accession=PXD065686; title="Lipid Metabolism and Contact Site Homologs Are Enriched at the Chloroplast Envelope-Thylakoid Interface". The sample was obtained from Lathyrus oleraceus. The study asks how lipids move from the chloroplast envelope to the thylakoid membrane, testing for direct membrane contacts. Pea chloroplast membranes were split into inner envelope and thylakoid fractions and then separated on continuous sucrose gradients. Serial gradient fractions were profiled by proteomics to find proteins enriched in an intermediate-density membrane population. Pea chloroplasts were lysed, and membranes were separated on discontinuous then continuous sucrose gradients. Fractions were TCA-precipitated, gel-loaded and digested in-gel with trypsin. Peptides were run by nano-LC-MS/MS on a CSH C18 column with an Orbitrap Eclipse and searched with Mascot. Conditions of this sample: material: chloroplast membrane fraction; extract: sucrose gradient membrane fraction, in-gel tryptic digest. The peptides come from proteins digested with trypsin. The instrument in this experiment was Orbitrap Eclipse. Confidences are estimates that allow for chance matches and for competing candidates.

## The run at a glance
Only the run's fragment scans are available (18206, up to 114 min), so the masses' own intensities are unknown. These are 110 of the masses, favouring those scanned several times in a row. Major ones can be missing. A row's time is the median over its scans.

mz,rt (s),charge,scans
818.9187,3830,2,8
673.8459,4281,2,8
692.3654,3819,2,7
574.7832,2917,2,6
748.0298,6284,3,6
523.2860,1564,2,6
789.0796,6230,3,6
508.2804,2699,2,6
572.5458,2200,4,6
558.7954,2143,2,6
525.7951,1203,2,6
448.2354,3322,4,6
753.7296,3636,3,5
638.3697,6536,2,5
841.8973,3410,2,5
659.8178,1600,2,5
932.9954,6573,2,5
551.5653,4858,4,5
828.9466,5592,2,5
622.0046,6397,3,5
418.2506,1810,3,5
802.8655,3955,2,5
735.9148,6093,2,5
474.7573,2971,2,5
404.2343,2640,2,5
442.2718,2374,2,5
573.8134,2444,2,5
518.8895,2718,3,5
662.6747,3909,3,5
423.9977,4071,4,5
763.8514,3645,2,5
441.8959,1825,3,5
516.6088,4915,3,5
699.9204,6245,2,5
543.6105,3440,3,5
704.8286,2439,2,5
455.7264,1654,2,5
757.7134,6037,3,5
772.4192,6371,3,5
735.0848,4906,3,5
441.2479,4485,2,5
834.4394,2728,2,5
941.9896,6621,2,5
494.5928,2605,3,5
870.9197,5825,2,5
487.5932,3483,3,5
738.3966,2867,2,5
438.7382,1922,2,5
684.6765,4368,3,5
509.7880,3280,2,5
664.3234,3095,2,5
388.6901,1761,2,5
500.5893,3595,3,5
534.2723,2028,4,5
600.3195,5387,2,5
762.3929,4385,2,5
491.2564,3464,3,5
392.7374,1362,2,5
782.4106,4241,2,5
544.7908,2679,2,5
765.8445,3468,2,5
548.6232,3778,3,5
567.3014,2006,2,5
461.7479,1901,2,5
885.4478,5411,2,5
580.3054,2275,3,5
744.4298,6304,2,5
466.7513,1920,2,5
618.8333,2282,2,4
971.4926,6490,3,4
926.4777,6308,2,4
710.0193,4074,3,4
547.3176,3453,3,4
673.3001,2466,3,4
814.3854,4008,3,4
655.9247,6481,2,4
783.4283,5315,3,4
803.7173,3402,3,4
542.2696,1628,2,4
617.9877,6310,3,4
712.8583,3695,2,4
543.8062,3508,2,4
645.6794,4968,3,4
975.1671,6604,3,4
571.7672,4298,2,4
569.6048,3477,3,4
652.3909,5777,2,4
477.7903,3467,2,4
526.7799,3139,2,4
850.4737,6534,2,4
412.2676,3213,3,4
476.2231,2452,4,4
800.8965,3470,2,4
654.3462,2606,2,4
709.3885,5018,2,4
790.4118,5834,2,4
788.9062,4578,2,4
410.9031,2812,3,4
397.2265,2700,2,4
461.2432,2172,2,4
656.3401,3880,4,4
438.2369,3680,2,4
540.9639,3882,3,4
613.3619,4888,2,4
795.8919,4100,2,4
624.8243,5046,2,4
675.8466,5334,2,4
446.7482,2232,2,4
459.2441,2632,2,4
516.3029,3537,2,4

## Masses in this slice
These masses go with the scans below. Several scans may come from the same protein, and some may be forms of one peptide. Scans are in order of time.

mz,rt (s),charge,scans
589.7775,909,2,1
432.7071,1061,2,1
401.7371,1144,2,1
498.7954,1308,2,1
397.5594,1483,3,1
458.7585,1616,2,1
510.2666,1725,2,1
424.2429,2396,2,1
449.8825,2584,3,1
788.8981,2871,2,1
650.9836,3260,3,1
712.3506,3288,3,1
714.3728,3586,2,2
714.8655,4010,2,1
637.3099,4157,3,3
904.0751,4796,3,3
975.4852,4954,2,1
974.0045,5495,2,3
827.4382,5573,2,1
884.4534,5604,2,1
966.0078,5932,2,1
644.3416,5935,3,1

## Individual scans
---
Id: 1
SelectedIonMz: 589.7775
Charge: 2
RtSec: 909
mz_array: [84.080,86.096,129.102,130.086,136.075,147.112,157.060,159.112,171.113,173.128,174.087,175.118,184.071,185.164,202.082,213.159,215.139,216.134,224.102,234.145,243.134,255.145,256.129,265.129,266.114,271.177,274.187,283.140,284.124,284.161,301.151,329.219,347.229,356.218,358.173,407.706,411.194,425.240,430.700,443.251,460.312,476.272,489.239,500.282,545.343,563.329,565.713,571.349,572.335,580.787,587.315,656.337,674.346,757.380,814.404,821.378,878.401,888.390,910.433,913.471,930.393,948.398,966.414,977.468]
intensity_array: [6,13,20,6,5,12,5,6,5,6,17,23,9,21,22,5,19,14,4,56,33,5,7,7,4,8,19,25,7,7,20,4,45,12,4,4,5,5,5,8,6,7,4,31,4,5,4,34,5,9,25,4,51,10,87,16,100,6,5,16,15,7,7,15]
Candidate: NSVGM(+15.99)SSPEVR
Estimated probability: 99%
Source protein: Uncharacterized protein (KIW84_040967, A0A9D4XBI3)
Fragment annotation:
878.401  y8+
814.404  y8-CH4SO+
674.346  y6+
500.282  y4+
283.140  b3-H2O+
587.315  y5+
175.118  y1+
202.082  b2+
301.151  b3+
274.187  y2+
174.087  a2+
821.378  y7+
913.471  y9-CH4SO+
977.468  y9+
757.380  y7-CH4SO+
184.071  b2-H2O+
284.124  b3-NH3+
430.700  y8-H2O++
411.194  y7++
489.239  y9++
656.337  y6-H2O+
358.173  b4+

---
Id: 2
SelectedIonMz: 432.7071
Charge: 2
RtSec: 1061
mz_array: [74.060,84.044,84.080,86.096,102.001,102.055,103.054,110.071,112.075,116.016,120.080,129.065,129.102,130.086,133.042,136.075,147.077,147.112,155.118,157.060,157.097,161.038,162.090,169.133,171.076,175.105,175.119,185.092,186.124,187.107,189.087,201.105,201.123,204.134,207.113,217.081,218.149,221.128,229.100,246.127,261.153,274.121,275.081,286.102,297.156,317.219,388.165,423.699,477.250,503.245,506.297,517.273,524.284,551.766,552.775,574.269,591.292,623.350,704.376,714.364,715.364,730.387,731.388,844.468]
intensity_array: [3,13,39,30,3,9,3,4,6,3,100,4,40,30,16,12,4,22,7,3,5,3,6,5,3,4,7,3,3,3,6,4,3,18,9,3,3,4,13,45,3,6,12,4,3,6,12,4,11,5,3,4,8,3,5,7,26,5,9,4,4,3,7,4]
Candidate: C(+57.02)LNC(+57.02)LGK
Estimated probability: 99%
Source protein: Uncharacterized protein (KIW84_041391, A0A9D5AL90)
Fragment annotation:
246.127  a2+
129.102  y1-H2O+
84.080  imm. K-NH3
86.096  imm. L/I
130.086  y1-NH3+
591.292  y5+
147.112  y1+
204.134  y2+
133.042  a1+
388.165  b3+
477.250  y4+
704.376  y6+
574.269  y5-NH3+
317.219  y3+
274.121  b2+
423.699  parent-H2O++
186.124  y2-H2O+
187.107  y2-NH3+

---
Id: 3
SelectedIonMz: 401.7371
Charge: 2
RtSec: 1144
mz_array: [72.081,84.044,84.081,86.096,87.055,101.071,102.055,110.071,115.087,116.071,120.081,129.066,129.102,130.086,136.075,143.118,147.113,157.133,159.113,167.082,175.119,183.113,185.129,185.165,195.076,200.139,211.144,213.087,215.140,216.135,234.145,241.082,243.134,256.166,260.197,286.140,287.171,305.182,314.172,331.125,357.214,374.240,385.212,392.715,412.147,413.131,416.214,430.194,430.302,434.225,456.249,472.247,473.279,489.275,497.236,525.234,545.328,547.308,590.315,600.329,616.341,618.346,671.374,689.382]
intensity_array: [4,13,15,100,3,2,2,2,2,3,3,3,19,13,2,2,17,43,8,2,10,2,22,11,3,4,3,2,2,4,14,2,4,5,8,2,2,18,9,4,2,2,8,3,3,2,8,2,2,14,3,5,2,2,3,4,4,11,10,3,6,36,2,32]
Candidate: LAALEASK
Estimated probability: 99%
Source protein: Lipoyl-binding domain-containing protein (KIW84_021018, A0A9D5B838)
Fragment annotation:
86.096  imm. L/I
157.133  a2+
618.346  y6+
689.382  y7+
185.129  b2+
129.102  y1-H2O+
305.182  y3+
147.113  y1+
84.081  imm. K-NH3
434.225  y4+
234.145  y2+
84.044  imm. E-H2O
130.086  y1-NH3+
547.308  y5+
314.172  ALE internal
385.212  AALE internal
416.214  y4-H2O+
256.166  b3+
243.134  LE internal
216.135  y2-H2O+
600.329  y6-H2O+
671.374  y7-H2O+
102.055  imm. E
215.140  LE-CO internal
287.171  y3-H2O+

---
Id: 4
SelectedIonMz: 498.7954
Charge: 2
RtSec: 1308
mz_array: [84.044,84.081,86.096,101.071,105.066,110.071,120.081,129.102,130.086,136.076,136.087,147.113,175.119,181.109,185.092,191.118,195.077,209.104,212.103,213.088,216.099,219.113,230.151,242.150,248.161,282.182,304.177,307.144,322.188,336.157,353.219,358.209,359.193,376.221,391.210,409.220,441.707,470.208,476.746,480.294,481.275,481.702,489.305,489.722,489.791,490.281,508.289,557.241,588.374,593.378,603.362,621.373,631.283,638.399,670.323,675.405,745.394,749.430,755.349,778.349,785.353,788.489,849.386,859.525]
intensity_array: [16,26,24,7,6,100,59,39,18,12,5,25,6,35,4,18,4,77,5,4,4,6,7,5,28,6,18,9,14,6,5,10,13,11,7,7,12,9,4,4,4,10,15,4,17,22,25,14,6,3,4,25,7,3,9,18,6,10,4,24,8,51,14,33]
Candidate: HALSVLQTK
Estimated probability: 99%
Source protein: AMP-activated protein kinase glycogen-binding domain-containing protein (KIW84_062022, A0A9D4W5Z8)
Fragment annotation:
110.071  imm. H
209.104  b2+
788.489  y7+
129.102  y1-H2O+
181.109  a2+
859.525  y8+
248.161  y2+
84.081  imm. K-NH3
147.113  y1+
621.373  b6+
508.289  b5+
86.096  imm. L/I
490.281  parent-NH3++
675.405  y6+
130.086  y1-NH3+
304.177  b3-H2O+
489.791  parent-H2O++
84.044  imm. Q-NH3
489.305  y4+
322.188  b3+
359.193  y3-NH3+
376.221  y3+
358.209  y3-H2O+
749.430  b7+
101.071  imm. Q
230.151  y2-H2O+
391.210  b4-H2O+
409.220  b4+
588.374  y5+
242.150  LQ internal
480.294  a5+
603.362  b6-H2O+
593.378  a6+
Probable co-eluting peptide: NPDLSYC(+57.02)K, 2+, precursor 498.73. Ions: b2+ 212.103, y2+ 307.144, y3+ 470.208, y4+ 557.241, y5+ 670.323, y6+ 785.353

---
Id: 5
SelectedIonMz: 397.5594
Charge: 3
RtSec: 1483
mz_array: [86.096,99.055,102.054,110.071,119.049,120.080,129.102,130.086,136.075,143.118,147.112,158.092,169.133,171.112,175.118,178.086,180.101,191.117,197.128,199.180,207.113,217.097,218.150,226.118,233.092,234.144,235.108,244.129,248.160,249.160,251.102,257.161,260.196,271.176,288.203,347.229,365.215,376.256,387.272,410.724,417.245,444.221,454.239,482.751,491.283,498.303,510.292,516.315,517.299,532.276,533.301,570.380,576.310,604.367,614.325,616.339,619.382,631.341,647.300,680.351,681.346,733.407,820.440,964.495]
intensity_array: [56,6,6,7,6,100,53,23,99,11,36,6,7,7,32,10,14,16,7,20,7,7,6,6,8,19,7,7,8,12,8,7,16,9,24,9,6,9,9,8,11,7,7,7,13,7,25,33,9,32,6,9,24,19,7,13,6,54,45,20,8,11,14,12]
Candidate: ILGSSELDKTK
Estimated probability: 99%
Source protein: VDE lipocalin domain-containing protein (KIW84_071368, A0A9D4VIM2)
Fragment annotation:
86.096  imm. L/I
129.102  y1-H2O+
147.112  y1+
130.086  y1-NH3+
199.180  a2+
604.367  y5+
820.440  y7+
491.283  y4+
964.495  y9+
733.407  y6+
376.256  y3+
248.160  y2+
410.724  y7++
482.751  y9++
454.239  y8++
102.054  imm. E

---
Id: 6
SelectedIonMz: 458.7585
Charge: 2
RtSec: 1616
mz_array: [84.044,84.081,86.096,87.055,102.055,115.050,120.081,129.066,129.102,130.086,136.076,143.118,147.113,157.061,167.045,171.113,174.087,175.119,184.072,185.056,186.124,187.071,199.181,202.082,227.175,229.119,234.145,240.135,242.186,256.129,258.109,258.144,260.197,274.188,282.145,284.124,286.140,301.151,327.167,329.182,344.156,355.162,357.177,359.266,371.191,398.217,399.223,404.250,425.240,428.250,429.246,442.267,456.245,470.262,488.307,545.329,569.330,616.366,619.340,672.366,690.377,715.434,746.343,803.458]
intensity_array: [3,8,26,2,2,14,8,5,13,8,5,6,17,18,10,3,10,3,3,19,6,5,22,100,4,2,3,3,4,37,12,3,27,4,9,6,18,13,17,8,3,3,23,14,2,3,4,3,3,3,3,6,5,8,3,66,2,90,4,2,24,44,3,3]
Candidate: SNVAGEVLK
Estimated probability: 99%
Source protein: Lipoyl-binding domain-containing protein (KIW84_021018, A0A9D5B838)
Fragment annotation:
202.082  b2+
616.366  y6+
545.329  y5+
715.434  y7+
260.197  y2+
86.096  imm. L/I
357.177  VAGE internal
185.056  b2-NH3+
286.140  GEV internal
147.113  y1+
359.266  y3+
301.151  b3+
129.102  y1-H2O+
258.109  AGE internal
174.087  a2+
130.086  y1-NH3+
84.081  imm. K-NH3
284.124  b3-NH3+
143.118  VA-CO internal
187.071  GE internal
129.066  AG internal
399.223  GEVL internal
242.186  y2-H2O+
488.307  y4+
184.072  b2-H2O+
355.162  b4-NH3+
84.044  imm. E-H2O
171.113  VA internal
87.055  imm. N
102.055  imm. E
229.119  EV internal

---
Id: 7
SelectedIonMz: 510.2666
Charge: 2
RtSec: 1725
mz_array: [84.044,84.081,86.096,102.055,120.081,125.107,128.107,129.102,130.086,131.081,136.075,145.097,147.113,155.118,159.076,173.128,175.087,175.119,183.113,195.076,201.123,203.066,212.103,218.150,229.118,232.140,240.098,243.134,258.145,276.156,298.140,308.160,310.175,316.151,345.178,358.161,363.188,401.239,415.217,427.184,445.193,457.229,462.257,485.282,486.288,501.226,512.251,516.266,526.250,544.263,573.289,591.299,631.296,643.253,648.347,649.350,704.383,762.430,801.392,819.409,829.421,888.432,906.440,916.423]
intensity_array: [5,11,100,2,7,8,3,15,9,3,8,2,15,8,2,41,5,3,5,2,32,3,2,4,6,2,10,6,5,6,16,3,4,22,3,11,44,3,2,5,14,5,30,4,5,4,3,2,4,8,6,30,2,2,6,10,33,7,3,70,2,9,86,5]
Candidate: LSDLEVSEK
Estimated probability: 99%
Source protein: Uncharacterized protein (KIW84_040967, A0A9D4XBI3)
Fragment annotation:
86.096  imm. L/I
906.440  y8+
819.409  y7+
363.188  y3+
173.128  a2+
704.383  y6+
201.123  b2+
462.257  y4+
591.299  y5+
316.151  b3+
298.140  b3-H2O+
147.113  y1+
129.102  y1-H2O+
445.193  SDLE internal
84.081  imm. K-NH3
358.161  DLE internal
130.086  y1-NH3+
888.432  y8-H2O+
573.289  y5-H2O+
243.134  LE internal
229.118  DL internal
276.156  y2+
258.145  y2-H2O+
84.044  imm. E-H2O
457.229  DLEV internal
183.113  b2-H2O+
345.178  y3-H2O+
203.066  SD internal
801.392  y7-H2O+
102.055  imm. E

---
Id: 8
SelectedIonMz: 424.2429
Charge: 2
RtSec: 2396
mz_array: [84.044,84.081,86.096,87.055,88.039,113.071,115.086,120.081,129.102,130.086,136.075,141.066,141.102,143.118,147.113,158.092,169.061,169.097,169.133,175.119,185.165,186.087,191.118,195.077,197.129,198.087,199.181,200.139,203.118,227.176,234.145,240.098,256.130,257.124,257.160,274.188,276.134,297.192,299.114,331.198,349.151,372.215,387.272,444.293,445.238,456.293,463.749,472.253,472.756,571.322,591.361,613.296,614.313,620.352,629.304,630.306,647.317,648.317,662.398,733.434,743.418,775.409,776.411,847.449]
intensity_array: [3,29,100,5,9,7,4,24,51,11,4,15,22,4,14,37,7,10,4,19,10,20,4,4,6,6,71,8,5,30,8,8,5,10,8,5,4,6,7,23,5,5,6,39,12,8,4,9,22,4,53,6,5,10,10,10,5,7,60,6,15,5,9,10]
Candidate: NAAFGIVR
Estimated probability: 99%
Source protein: Embryo defective (KIW84_075213, A0A9D4VT54)
Fragment annotation:
86.096  imm. L/I
662.398  y6+
591.361  y5+
444.293  y4+
158.092  a2+
120.081  imm. F
186.087  b2+
175.119  y1+
257.124  b3+
257.160  y2-NH3+
240.098  b3-NH3+
169.061  b2-NH3+
733.434  y7+
387.272  y3+
87.055  a1+
274.188  y2+
276.134  AFG internal

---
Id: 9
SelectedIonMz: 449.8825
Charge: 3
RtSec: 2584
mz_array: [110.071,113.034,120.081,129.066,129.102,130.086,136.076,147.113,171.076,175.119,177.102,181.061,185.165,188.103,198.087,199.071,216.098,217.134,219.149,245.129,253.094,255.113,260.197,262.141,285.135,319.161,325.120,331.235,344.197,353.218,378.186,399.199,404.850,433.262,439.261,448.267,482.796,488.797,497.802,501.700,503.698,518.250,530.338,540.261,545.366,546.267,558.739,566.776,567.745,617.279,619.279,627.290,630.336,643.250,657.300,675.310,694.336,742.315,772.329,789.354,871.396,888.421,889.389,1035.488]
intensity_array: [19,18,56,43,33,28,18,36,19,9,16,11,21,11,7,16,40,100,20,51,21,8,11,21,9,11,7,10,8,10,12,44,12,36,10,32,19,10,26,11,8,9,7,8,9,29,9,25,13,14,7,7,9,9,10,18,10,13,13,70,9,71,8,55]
Candidate: TNPFVNEFHDK
Estimated probability: 99%
Source protein: Lipoyl-binding domain-containing protein (KIW84_021018, A0A9D5B838)
Fragment annotation:
217.134  PF-CO internal
888.421  y7+
789.354  y6+
120.081  imm. F
1035.488  y8+
245.129  PF internal
399.199  y3+
216.098  b2+
147.113  y1+
129.102  y1-H2O+
546.267  y4+
130.086  y1-NH3+
566.776  y9++
262.141  y2+
253.094  HD internal
110.071  imm. H
675.310  y5+
199.071  b2-NH3+
772.329  y6-NH3+
378.186  y9+++
188.103  a2+
657.300  y5-H2O+
518.250  y8++
285.135  FH internal
871.396  y7-NH3+
344.197  PFV internal
198.087  b2-H2O+

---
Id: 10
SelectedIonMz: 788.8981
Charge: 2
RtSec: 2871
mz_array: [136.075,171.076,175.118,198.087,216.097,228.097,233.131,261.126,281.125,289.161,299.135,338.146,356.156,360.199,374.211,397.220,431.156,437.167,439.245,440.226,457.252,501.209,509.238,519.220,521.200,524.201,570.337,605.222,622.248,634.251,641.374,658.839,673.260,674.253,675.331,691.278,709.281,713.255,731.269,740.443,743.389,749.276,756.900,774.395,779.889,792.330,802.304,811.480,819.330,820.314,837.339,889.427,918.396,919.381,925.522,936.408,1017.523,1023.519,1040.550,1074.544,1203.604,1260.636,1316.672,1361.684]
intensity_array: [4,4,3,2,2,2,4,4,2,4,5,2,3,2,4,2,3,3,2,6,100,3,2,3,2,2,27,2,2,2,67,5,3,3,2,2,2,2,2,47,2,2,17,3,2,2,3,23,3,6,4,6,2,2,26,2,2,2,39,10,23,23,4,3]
Candidate: M(+15.99)LLEGKDVEEIER
Estimated probability: 90%
Source protein: Embryo defective (KIW84_075213, A0A9D4VT54)
Fragment annotation:
756.900  parent-CH4SO++
1074.544  y9+
889.427  y7+
658.839  y11++
233.131  a2+
1316.672  y11+
374.211  b3+
261.126  b2+
175.118  y1+
774.395  y6+
1017.523  y8+
779.889  parent-H2O++
675.331  y5+
Probable co-eluting peptide: GASTGYDNAVALPAGGR, 2+, precursor 788.89. Ions: b3+ 216.097, y3+ 289.161, y4+ 360.199, y5+ 457.252, y6+ 570.337, y7+ 641.374, y8+ 740.443, y9+ 811.480, b9+ 837.339, y10+ 925.522, b10+ 936.408, y11+ 1040.550, y13+ 1260.636, y14+ 1361.684

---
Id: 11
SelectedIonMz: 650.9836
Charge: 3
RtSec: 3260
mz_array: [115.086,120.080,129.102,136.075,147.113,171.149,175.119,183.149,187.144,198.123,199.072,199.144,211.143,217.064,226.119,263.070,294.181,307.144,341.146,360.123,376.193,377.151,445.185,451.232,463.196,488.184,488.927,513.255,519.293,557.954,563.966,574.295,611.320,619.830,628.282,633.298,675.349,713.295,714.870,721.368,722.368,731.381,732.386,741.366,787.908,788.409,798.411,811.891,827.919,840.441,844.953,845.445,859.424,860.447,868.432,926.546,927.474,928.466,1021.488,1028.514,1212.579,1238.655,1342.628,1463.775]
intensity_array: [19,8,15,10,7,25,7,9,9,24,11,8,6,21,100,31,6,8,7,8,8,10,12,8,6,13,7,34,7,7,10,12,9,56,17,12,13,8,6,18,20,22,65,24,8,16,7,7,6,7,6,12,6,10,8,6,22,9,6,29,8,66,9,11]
Candidate: M(+15.99)DPQPQPLTSVIDHGGSR
Estimated probability: 99%
Source protein: AMP-activated protein kinase glycogen-binding domain-containing protein (KIW84_062022, A0A9D4W5Z8)
Fragment annotation:
226.119  PQ internal
1238.655  y12+
732.386  y14++
619.830  y12++
513.255  y5+
263.070  b2+
1028.514  y10+
198.123  PQ-CO internal
741.366  y7+
927.474  y9+
628.282  y6+
788.409  y15-NH3++ M+1
675.349  y13-NH3++
488.184  b4+
199.072  b2-CH4SO+
1463.775  y14+
183.149  PL-CO internal
611.320  y12-NH3++
713.295  b6+
787.908  y15-NH3++
360.123  b3+
376.193  y4+
451.232  PQPQ internal
840.441  y8+
175.119  y1+
341.146  DPQ internal
211.143  PL internal

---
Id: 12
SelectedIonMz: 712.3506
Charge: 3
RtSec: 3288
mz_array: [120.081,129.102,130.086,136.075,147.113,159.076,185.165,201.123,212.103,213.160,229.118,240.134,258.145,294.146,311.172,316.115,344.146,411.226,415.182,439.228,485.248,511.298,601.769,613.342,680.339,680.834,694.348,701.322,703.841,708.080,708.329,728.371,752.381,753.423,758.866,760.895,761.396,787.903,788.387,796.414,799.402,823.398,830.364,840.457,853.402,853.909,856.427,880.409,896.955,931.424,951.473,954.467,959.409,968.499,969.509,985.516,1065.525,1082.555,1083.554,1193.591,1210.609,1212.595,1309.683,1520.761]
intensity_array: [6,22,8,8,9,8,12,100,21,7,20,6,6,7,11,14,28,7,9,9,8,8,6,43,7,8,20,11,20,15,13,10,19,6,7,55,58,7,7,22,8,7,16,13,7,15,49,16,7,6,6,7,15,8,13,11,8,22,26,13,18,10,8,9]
Candidate: DLDAEAPNVQNQSEINHLK
Estimated probability: 99%
Source protein: AMP-activated protein kinase glycogen-binding domain-containing protein (KIW84_062022, A0A9D4W5Z8)
Fragment annotation:
201.123  a2+
761.396  y13++ M+1
760.895  y13++
344.146  b3+
796.414  y14++
1082.555  y9+
129.102  y1-H2O+
212.103  PN internal
229.118  b2+
752.381  y13-NH3++
1210.609  y10+
316.115  DAE internal
840.457  y7+
1193.591  y10-NH3+
311.172  PNV internal
439.228  PNVQ internal
147.113  y1+
415.182  b4+
130.086  y1-NH3+
1065.525  y9-NH3+
511.298  y4+
1309.683  y11+
787.903  y14-NH3++
753.423  y6+
Probable co-eluting peptide: VLENLGADPNNIR, 2+, precursor 712.88. Ions: b2+ 213.160, y5+ 613.342, y6+ 728.371, y7+ 799.402, y8+ 856.427, y9+ 969.509, y10+ 1083.554, y11+ 1212.595

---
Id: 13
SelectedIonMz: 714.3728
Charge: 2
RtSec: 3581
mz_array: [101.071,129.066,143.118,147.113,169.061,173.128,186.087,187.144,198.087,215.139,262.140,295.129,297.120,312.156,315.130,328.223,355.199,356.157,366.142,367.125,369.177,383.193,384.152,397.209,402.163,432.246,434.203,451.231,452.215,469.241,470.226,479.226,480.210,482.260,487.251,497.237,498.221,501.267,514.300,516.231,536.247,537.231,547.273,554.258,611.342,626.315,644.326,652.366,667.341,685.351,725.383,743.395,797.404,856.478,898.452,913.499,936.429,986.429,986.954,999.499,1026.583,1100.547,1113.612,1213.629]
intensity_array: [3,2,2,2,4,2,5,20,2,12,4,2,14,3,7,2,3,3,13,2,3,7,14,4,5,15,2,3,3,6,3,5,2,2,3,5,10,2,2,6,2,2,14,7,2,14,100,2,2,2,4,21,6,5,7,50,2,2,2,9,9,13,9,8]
Candidate: EGQSIGIVPDGIDK
Estimated probability: 99%
Source protein: Ferredoxin--NADP reductase, leaf isozyme, chloroplastic (PETH, P10933)
Fragment annotation:
644.326  y6+
913.499  y9+
743.395  y7+
432.246  y4+
384.152  b4-H2O+
297.120  b3-H2O+
547.273  y5+
626.315  y6-H2O+
498.221  b5-NH3+
1026.583  y10+
1113.612  y11+
383.193  PDGI internal
315.130  b3+
554.258  b6-H2O+
497.237  b5-H2O+
186.087  GQ internal
856.478  y8+
402.163  b4+
262.140  y2+
169.061  b2-H2O+
725.383  y7-H2O+
101.071  imm. Q
369.177  VPDG internal
312.156  VPD internal
147.113  y1+
667.341  b7-H2O+
685.351  b7+

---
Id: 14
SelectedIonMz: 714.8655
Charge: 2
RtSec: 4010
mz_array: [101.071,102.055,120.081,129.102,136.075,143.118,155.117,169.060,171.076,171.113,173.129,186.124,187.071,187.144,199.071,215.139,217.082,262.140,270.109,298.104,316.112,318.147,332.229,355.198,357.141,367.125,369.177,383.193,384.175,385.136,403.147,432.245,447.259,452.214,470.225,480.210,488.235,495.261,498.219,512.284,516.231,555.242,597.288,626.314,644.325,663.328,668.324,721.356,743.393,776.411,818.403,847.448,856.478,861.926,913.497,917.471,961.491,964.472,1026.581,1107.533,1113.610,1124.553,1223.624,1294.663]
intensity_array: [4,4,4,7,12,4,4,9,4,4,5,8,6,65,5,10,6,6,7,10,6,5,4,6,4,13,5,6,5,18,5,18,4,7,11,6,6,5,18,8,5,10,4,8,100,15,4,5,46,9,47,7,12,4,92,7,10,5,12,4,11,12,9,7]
Against scan 13, this peptide measures about 0.99 Da heavier. Recurring here: that scan's y2+, y4+, y6+, y7+, y8+, y9+, y10+ and y11+. Shifted by that mass: that scan's b3+ to 316.112, b4+ to 403.147.
Candidate: EGQ(+0.98)SIGIVPDGIDK
Estimated probability: 99%
Source protein: Ferredoxin--NADP reductase, leaf isozyme, chloroplastic (PETH, P10933)
Fragment annotation:
644.325  y6+
913.497  y9+
743.393  y7+
385.136  b4-H2O+
498.219  b5-H2O+
432.245  y4+
856.478  y8+
1026.581  y10+
1113.610  y11+
555.242  b6-H2O+
298.104  b3-H2O+
169.060  b2-H2O+
626.314  y6-H2O+
270.109  PDG internal
129.102  y1-H2O+
488.235  a5+
383.193  PDGI internal
217.082  Q(+0.98)S internal
262.140  y2+
187.071  b2+
316.112  b3+
403.147  b4+
369.177  VPDG internal
516.231  b5+
199.071  Q(+0.98)S-H2O internal
102.055  a1+
668.324  b7-H2O+
143.118  IG-CO internal
171.113  IG internal

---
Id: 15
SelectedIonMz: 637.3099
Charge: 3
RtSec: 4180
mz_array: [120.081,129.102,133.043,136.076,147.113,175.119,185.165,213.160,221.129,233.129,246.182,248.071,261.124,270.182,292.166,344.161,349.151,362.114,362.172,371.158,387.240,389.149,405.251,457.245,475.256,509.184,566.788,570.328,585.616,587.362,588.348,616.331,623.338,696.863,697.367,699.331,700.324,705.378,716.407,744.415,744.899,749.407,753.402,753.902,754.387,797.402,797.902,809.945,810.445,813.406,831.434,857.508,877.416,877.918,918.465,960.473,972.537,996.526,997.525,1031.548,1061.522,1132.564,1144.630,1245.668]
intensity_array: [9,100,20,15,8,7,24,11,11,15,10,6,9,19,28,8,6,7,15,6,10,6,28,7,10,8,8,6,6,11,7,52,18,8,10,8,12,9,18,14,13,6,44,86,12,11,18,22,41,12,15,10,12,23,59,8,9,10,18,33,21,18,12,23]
Candidate: GVC(+57.02)SNFLC(+57.02)DLKPGSEVK
Estimated probability: 99%
Source protein: Ferredoxin--NADP reductase, leaf isozyme, chloroplastic (PETH, P10933)
Fragment annotation:
129.102  a2+
616.331  y6+
877.918  y15++ M+1
133.043  imm. C(cam)
797.902  y14++ M+1
1132.564  y10+
877.416  y15++
797.402  y14++
697.367  y12++ M+1
246.182  y2+
857.508  y8+
120.081  imm. F
972.537  y9+
509.184  C(+57.02)SNF internal
696.863  y12++
147.113  y1+
566.788  y10++
362.114  C(+57.02)SN internal
389.149  LC(+57.02)D internal
349.151  SNF internal
371.158  PGSE internal

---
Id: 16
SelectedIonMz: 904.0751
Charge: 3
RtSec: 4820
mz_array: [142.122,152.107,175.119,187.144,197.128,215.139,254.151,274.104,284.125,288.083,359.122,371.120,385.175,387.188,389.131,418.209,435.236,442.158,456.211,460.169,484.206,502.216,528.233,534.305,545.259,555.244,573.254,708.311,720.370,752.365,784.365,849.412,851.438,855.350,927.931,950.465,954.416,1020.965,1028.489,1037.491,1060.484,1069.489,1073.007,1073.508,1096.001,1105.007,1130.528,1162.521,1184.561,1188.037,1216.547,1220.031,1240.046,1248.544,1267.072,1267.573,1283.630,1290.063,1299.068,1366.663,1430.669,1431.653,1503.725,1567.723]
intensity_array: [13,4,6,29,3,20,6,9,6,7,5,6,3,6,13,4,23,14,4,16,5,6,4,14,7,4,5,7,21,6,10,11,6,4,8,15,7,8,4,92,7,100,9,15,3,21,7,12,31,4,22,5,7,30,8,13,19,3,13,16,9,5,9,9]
Candidate: ITGDDAPGETWHM(+15.99)VFSTEGEVPYR
Estimated probability: 99%
Source protein: Ferredoxin--NADP reductase, leaf isozyme, chloroplastic (PETH, P10933)
Fragment annotation:
1069.489  y18++
1037.491  y9+
1184.561  y10+
1248.544  y22++
187.144  a2+
435.236  y3+
1216.547  y22-CH4SO++
1105.007  y19++
720.370  y6+
215.139  b2+
1283.630  y11+
1366.663  y12-CH4SO+
950.465  y8+
1073.508  y19-CH4SO++ M+1
534.305  y4+
1299.068  y23++
1267.573  y23-CH4SO++ M+1
389.131  TGDD internal
1162.521  y20++
849.412  y7+
784.365  y13++
1503.725  y13-CH4SO+
1073.007  y19-CH4SO++
1430.669  y12+
1567.723  y13+
274.104  TGD internal
927.931  y15++
1020.965  y17++
1267.072  y23-CH4SO++
708.311  PGETWH internal
1130.528  y20-CH4SO++
288.083  GDD internal
545.259  a6+
1060.484  y18-H2O++
752.365  y13-CH4SO++
254.151  b3-H2O+
502.216  b5+
387.188  b4+
284.125  DAP internal
175.119  y1+
573.254  b6+
484.206  b5-H2O+
1220.031  y21++
359.122  GDDA internal
555.244  b6-H2O+
418.209  y3-NH3+
1188.037  y21-CH4SO++
197.128  b2-H2O+
385.175  PGET internal
1096.001  y19-H2O++
1290.063  y23-H2O++

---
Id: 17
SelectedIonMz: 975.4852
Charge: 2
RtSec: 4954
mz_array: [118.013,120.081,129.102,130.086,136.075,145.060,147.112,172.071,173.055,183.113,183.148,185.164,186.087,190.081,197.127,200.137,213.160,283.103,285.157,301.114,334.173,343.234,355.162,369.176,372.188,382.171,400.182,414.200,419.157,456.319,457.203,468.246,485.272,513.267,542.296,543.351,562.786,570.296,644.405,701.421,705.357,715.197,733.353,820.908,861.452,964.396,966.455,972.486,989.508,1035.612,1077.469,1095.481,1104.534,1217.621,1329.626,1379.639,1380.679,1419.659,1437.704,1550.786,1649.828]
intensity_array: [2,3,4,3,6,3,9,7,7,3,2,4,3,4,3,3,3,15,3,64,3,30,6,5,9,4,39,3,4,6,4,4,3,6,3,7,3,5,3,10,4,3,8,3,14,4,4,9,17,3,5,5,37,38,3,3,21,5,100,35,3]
Candidate: DGQVIGYLDQC(+57.02)GTSLPVK
Estimated probability: 99%
Source protein: Lipoyl-binding domain-containing protein (KIW84_021018, A0A9D5B838)
Fragment annotation:
1437.704  y13+
301.114  b3+
400.182  b4+
1217.621  y11+
1104.534  y10+
1550.786  y14+
343.234  y3+
1380.679  y12+
989.508  y9+
283.103  b3-H2O+
861.452  y8+
701.421  y7+
147.112  y1+
972.486  y9-NH3+
372.188  a4+
733.353  b7+
173.055  b2+
543.351  y5+
513.267  b5+
136.075  imm. Y
456.319  y4+
129.102  y1-H2O+
185.164  VI-CO internal
705.357  a7+
382.171  b4-H2O+
186.087  GQ internal
485.272  a5+
644.405  y6+
334.173  IGY internal
145.060  a2+
285.157  GQV internal
197.127  PV internal
130.086  y1-NH3+
213.160  VI internal

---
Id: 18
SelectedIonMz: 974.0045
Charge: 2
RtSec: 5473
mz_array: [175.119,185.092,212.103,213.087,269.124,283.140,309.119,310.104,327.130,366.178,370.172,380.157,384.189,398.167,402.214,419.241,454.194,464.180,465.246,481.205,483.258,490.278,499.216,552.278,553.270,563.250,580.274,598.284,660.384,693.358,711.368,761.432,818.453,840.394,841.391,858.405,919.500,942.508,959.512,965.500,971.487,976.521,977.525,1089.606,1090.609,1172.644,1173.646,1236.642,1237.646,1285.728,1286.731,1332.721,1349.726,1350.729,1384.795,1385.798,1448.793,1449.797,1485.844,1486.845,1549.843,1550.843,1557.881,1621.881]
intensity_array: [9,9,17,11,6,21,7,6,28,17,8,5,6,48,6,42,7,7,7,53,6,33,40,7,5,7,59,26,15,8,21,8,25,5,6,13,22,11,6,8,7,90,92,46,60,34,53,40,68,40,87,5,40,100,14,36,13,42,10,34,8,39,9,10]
Candidate: DPNATVIM(+15.99)LGTGTGIAPFR
Estimated probability: 99%
Source protein: Ferredoxin--NADP reductase, leaf isozyme, chloroplastic (PETH, P10933)
Fragment annotation:
977.525  y10+ M+1
976.521  y10+
1090.609  y11+ M+1
580.274  b6-H2O+
481.205  b5-H2O+
398.167  b4+
1089.606  y11+
419.241  y3+
499.216  b5+
1349.726  y13+
1285.728  y13-CH4SO+
1236.642  y12+
1172.644  y12-CH4SO+
490.278  y4+
327.130  b3+
598.284  b6+
818.453  y8+
919.500  y9+
711.368  b7+
283.140  PNA internal
212.103  PN internal
660.384  y6+
1384.795  y14-CH4SO+
1448.793  y14+
858.405  b8+
213.087  b2+
1485.844  y15-CH4SO+
175.119  y1+
185.092  a2+
693.358  b7-H2O+
761.432  y7+
370.172  a4+
1549.843  y15+
965.500  parent-NH3++
971.487  b9+
309.119  b3-H2O+
384.189  PNAT internal
310.104  b3-NH3+
402.214  y3-NH3+
483.258  PNATV internal
380.157  b4-H2O+
840.394  b8-H2O+

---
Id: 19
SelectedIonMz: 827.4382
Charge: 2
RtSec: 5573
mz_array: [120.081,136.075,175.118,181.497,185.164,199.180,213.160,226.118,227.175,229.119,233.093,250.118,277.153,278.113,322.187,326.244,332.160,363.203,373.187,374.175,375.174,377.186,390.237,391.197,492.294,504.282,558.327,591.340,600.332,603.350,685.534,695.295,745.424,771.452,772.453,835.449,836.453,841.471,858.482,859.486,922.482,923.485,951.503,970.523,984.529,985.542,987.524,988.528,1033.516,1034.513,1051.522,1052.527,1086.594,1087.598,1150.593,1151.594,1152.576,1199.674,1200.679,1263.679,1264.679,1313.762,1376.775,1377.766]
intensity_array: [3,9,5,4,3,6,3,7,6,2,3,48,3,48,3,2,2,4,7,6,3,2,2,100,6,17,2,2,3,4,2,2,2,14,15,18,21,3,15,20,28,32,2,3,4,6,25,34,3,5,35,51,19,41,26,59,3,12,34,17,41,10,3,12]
Candidate: NYLLVESPM(+15.99)VGLFR
Estimated probability: 99%
Source protein: Lipoyl-binding domain-containing protein (KIW84_021018, A0A9D5B838)
Fragment annotation:
391.197  b3+
250.118  a2+
278.113  b2+
1051.522  y9+
923.485  y8+ M+1
922.482  y8+
1150.593  y10+
987.524  y9-CH4SO+
1086.594  y10-CH4SO+
835.449  y7+
504.282  b4+
1263.679  y11+
858.482  y8-CH4SO+
771.452  y7-CH4SO+
1199.674  y11-CH4SO+
136.075  imm. Y
373.187  b3-H2O+
199.180  LL-CO internal
374.175  b3-NH3+
492.294  y4+
227.175  LL internal
175.118  y1+
363.203  a3+
603.350  b5+
185.164  LV-CO internal
322.187  y2+
277.153  YL internal
1033.516  y9-H2O+
213.160  LV internal
120.081  imm. F
390.237  YLL internal
229.119  VE internal
326.244  LLV internal

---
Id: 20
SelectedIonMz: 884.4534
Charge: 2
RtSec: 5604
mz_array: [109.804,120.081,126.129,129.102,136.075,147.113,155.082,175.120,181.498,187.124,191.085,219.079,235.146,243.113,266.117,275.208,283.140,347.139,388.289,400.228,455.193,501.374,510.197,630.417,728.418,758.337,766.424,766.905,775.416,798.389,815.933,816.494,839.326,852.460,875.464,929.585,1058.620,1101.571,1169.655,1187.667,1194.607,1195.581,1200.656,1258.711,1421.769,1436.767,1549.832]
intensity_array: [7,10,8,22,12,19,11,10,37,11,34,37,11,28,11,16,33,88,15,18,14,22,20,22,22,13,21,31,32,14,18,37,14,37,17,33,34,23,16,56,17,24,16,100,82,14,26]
Candidate: M(+15.99)AQYAEELWELLKK
Estimated probability: 99%
Source protein: Ferredoxin--NADP reductase, leaf isozyme, chloroplastic (PETH, P10933)
Fragment annotation:
1258.711  y10+
347.139  b3+
1421.769  y11+
1187.667  y9+
219.079  b2+
816.494  y6+
191.085  a2+
1058.620  y8+
929.585  y7+
283.140  b3-CH4SO+
775.416  y12++
766.905  y12-NH3++
1549.832  y12+
129.102  y1-H2O+
501.374  y4+
630.417  y5+
766.424  y12-H2O++
510.197  b4+
147.113  y1+
275.208  y2+
1169.655  y9-H2O+
388.289  y3+
839.326  b7+
136.075  imm. Y
155.082  b2-CH4SO+

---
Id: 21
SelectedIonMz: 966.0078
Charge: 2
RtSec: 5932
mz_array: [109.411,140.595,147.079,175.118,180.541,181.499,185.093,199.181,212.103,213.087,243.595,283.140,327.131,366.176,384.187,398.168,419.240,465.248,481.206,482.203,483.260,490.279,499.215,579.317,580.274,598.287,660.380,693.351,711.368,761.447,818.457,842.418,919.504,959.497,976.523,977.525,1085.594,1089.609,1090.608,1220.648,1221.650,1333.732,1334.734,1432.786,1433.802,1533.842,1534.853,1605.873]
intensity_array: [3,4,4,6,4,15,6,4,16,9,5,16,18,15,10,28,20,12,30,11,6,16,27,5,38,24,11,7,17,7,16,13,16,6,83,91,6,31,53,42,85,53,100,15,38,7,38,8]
Relative to scan 18, the neutral mass is about 15.99 Da lighter. Shared peaks include that scan's y1+, y3+, y4+, y6+, y8+, y9+, y10+ and y11+. Moved by the same mass: scan 18's b8+ to 842.418, y12+ to 1220.648, y13+ to 1333.732, y14+ to 1432.786, y15+ to 1533.842.
Candidate: DPNATVIMLGTGTGIAPFR
Estimated probability: 99%
Source protein: Ferredoxin--NADP reductase, leaf isozyme, chloroplastic (PETH, P10933)
Fragment annotation:
977.525  y10+ M+1
976.523  y10+
1333.732  y13+
1220.648  y12+
580.274  b6-H2O+
1089.609  y11+
481.206  b5-H2O+
398.168  b4+
499.215  b5+
598.287  b6+
419.240  y3+
327.131  b3+
711.368  b7+
919.504  y9+
212.103  PN internal
818.457  y8+
283.140  PNA internal
490.279  y4+
1432.786  y14+
842.418  b8+
660.380  y6+
384.187  PNAT internal
213.087  b2+
693.351  b7-H2O+
1533.842  y15+
483.260  PNATV internal
185.093  a2+
959.497  y10-NH3+
175.118  y1+

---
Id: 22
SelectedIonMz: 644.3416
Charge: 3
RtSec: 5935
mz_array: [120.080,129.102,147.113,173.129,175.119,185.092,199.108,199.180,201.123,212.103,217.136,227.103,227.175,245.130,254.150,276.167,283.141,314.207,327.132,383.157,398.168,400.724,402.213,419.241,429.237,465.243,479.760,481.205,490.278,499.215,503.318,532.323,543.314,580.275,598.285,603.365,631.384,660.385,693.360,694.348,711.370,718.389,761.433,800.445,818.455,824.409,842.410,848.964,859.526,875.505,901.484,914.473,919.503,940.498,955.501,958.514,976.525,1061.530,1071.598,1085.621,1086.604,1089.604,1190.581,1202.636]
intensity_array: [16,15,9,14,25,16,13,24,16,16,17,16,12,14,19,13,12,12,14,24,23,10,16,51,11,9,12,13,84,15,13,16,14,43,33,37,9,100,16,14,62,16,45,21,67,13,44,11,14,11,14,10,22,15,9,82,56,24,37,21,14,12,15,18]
Same neutral mass as scan 21, in a different charge state and at about the same time. The peaks in common include that scan's y1+, y3+, y4+, y6+, y8+, y9+, y10+ and y11+.
Candidate: DPNATVIMLGTGTGIAPFR
Estimated probability: 99%
Source protein: Ferredoxin--NADP reductase, leaf isozyme, chloroplastic (PETH, P10933)
Fragment annotation:
660.385  y6+
490.278  y4+
958.514  y10-H2O+
818.455  y8+
711.370  b7+
976.525  y10+
419.241  y3+
761.433  y7+
842.410  b8+
580.275  b6-H2O+
603.365  y5+
1071.598  y11-H2O+
598.285  b6+
175.119  y1+
398.168  b4+
919.503  y9+
800.445  y8-H2O+
1202.636  y12-H2O+
217.136  IM-CO internal
185.092  a2+
402.213  y3-NH3+
693.360  b7-H2O+
201.123  TV internal
212.103  PN internal
120.080  imm. F
499.215  b5+
245.130  IM internal
173.129  TV-CO internal
901.484  y9-H2O+
327.132  b3+
694.348  b7-NH3+
481.205  b5-H2O+
283.141  PNA internal
314.207  TVI internal
479.760  y10-H2O++
1089.604  y11+
400.724  y8-H2O++
955.501  b9+

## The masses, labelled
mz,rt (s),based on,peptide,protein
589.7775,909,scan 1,NSVGM(+15.99)SSPEVR,Uncharacterized protein (A0A9D4XBI3)
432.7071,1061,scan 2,C(+57.02)LNC(+57.02)LGK,Uncharacterized protein (A0A9D5AL90)
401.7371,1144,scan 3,LAALEASK,Lipoyl-binding domain-containing protein (A0A9D5B838)
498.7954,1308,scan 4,HALSVLQTK,AMP-activated protein kinase glycogen-binding domain-containing protein (A0A9D4W5Z8)
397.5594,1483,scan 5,ILGSSELDKTK,VDE lipocalin domain-containing protein (A0A9D4VIM2)
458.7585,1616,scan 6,SNVAGEVLK,Lipoyl-binding domain-containing protein (A0A9D5B838)
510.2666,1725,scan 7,LSDLEVSEK,Uncharacterized protein (A0A9D4XBI3)
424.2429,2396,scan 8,NAAFGIVR,Embryo defective (A0A9D4VT54)
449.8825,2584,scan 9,TNPFVNEFHDK,Lipoyl-binding domain-containing protein (A0A9D5B838)
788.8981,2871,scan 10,M(+15.99)LLEGKDVEEIER,Embryo defective (A0A9D4VT54)
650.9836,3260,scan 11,M(+15.99)DPQPQPLTSVIDHGGSR,AMP-activated protein kinase glycogen-binding domain-containing protein (A0A9D4W5Z8)
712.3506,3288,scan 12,DLDAEAPNVQNQSEINHLK,AMP-activated protein kinase glycogen-binding domain-containing protein (A0A9D4W5Z8)
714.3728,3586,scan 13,EGQSIGIVPDGIDK,PETH
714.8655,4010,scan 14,EGQ(+0.98)SIGIVPDGIDK,PETH
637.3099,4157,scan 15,GVC(+57.02)SNFLC(+57.02)DLKPGSEVK,PETH
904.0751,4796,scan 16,ITGDDAPGETWHM(+15.99)VFSTEGEVPYR,PETH
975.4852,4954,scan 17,DGQVIGYLDQC(+57.02)GTSLPVK,Lipoyl-binding domain-containing protein (A0A9D5B838)
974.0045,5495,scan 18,DPNATVIM(+15.99)LGTGTGIAPFR,PETH
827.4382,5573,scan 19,NYLLVESPM(+15.99)VGLFR,Lipoyl-binding domain-containing protein (A0A9D5B838)
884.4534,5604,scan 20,M(+15.99)AQYAEELWELLKK,PETH
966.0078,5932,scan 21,DPNATVIMLGTGTGIAPFR,PETH
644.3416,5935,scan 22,DPNATVIMLGTGTGIAPFR,PETH

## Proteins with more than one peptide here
- Scans 1 and 7: 2 peptides of Uncharacterized protein (KIW84_040967, A0A9D4XBI3). These scans cover residues 150-158 and 479-489 of its 658 residues.
- Scans 3, 6, 9, 17 and 19: 5 peptides of Lipoyl-binding domain-containing protein (KIW84_021018, A0A9D5B838). These scans cover residues 193-203, 207-214, 217-230 and 252-278 of its 304 residues.
- Scans 4, 11 and 12: 3 peptides of AMP-activated protein kinase glycogen-binding domain-containing protein (KIW84_062022, A0A9D4W5Z8). These scans cover residues 446-464, 486-494 and 552-569 of its 618 residues.
- Scans 8 and 10: 2 peptides of Embryo defective (KIW84_075213, A0A9D4VT54). These scans cover residues 125-132 and 289-301 of its 336 residues.
- Scans 13, 14, 15, 16, 18, 20, 21 and 22: 5 peptides of Ferredoxin--NADP reductase, leaf isozyme, chloroplastic (PETH, P10933). These scans cover residues 94-131, 176-192, 206-224 and 297-310 of its 360 residues.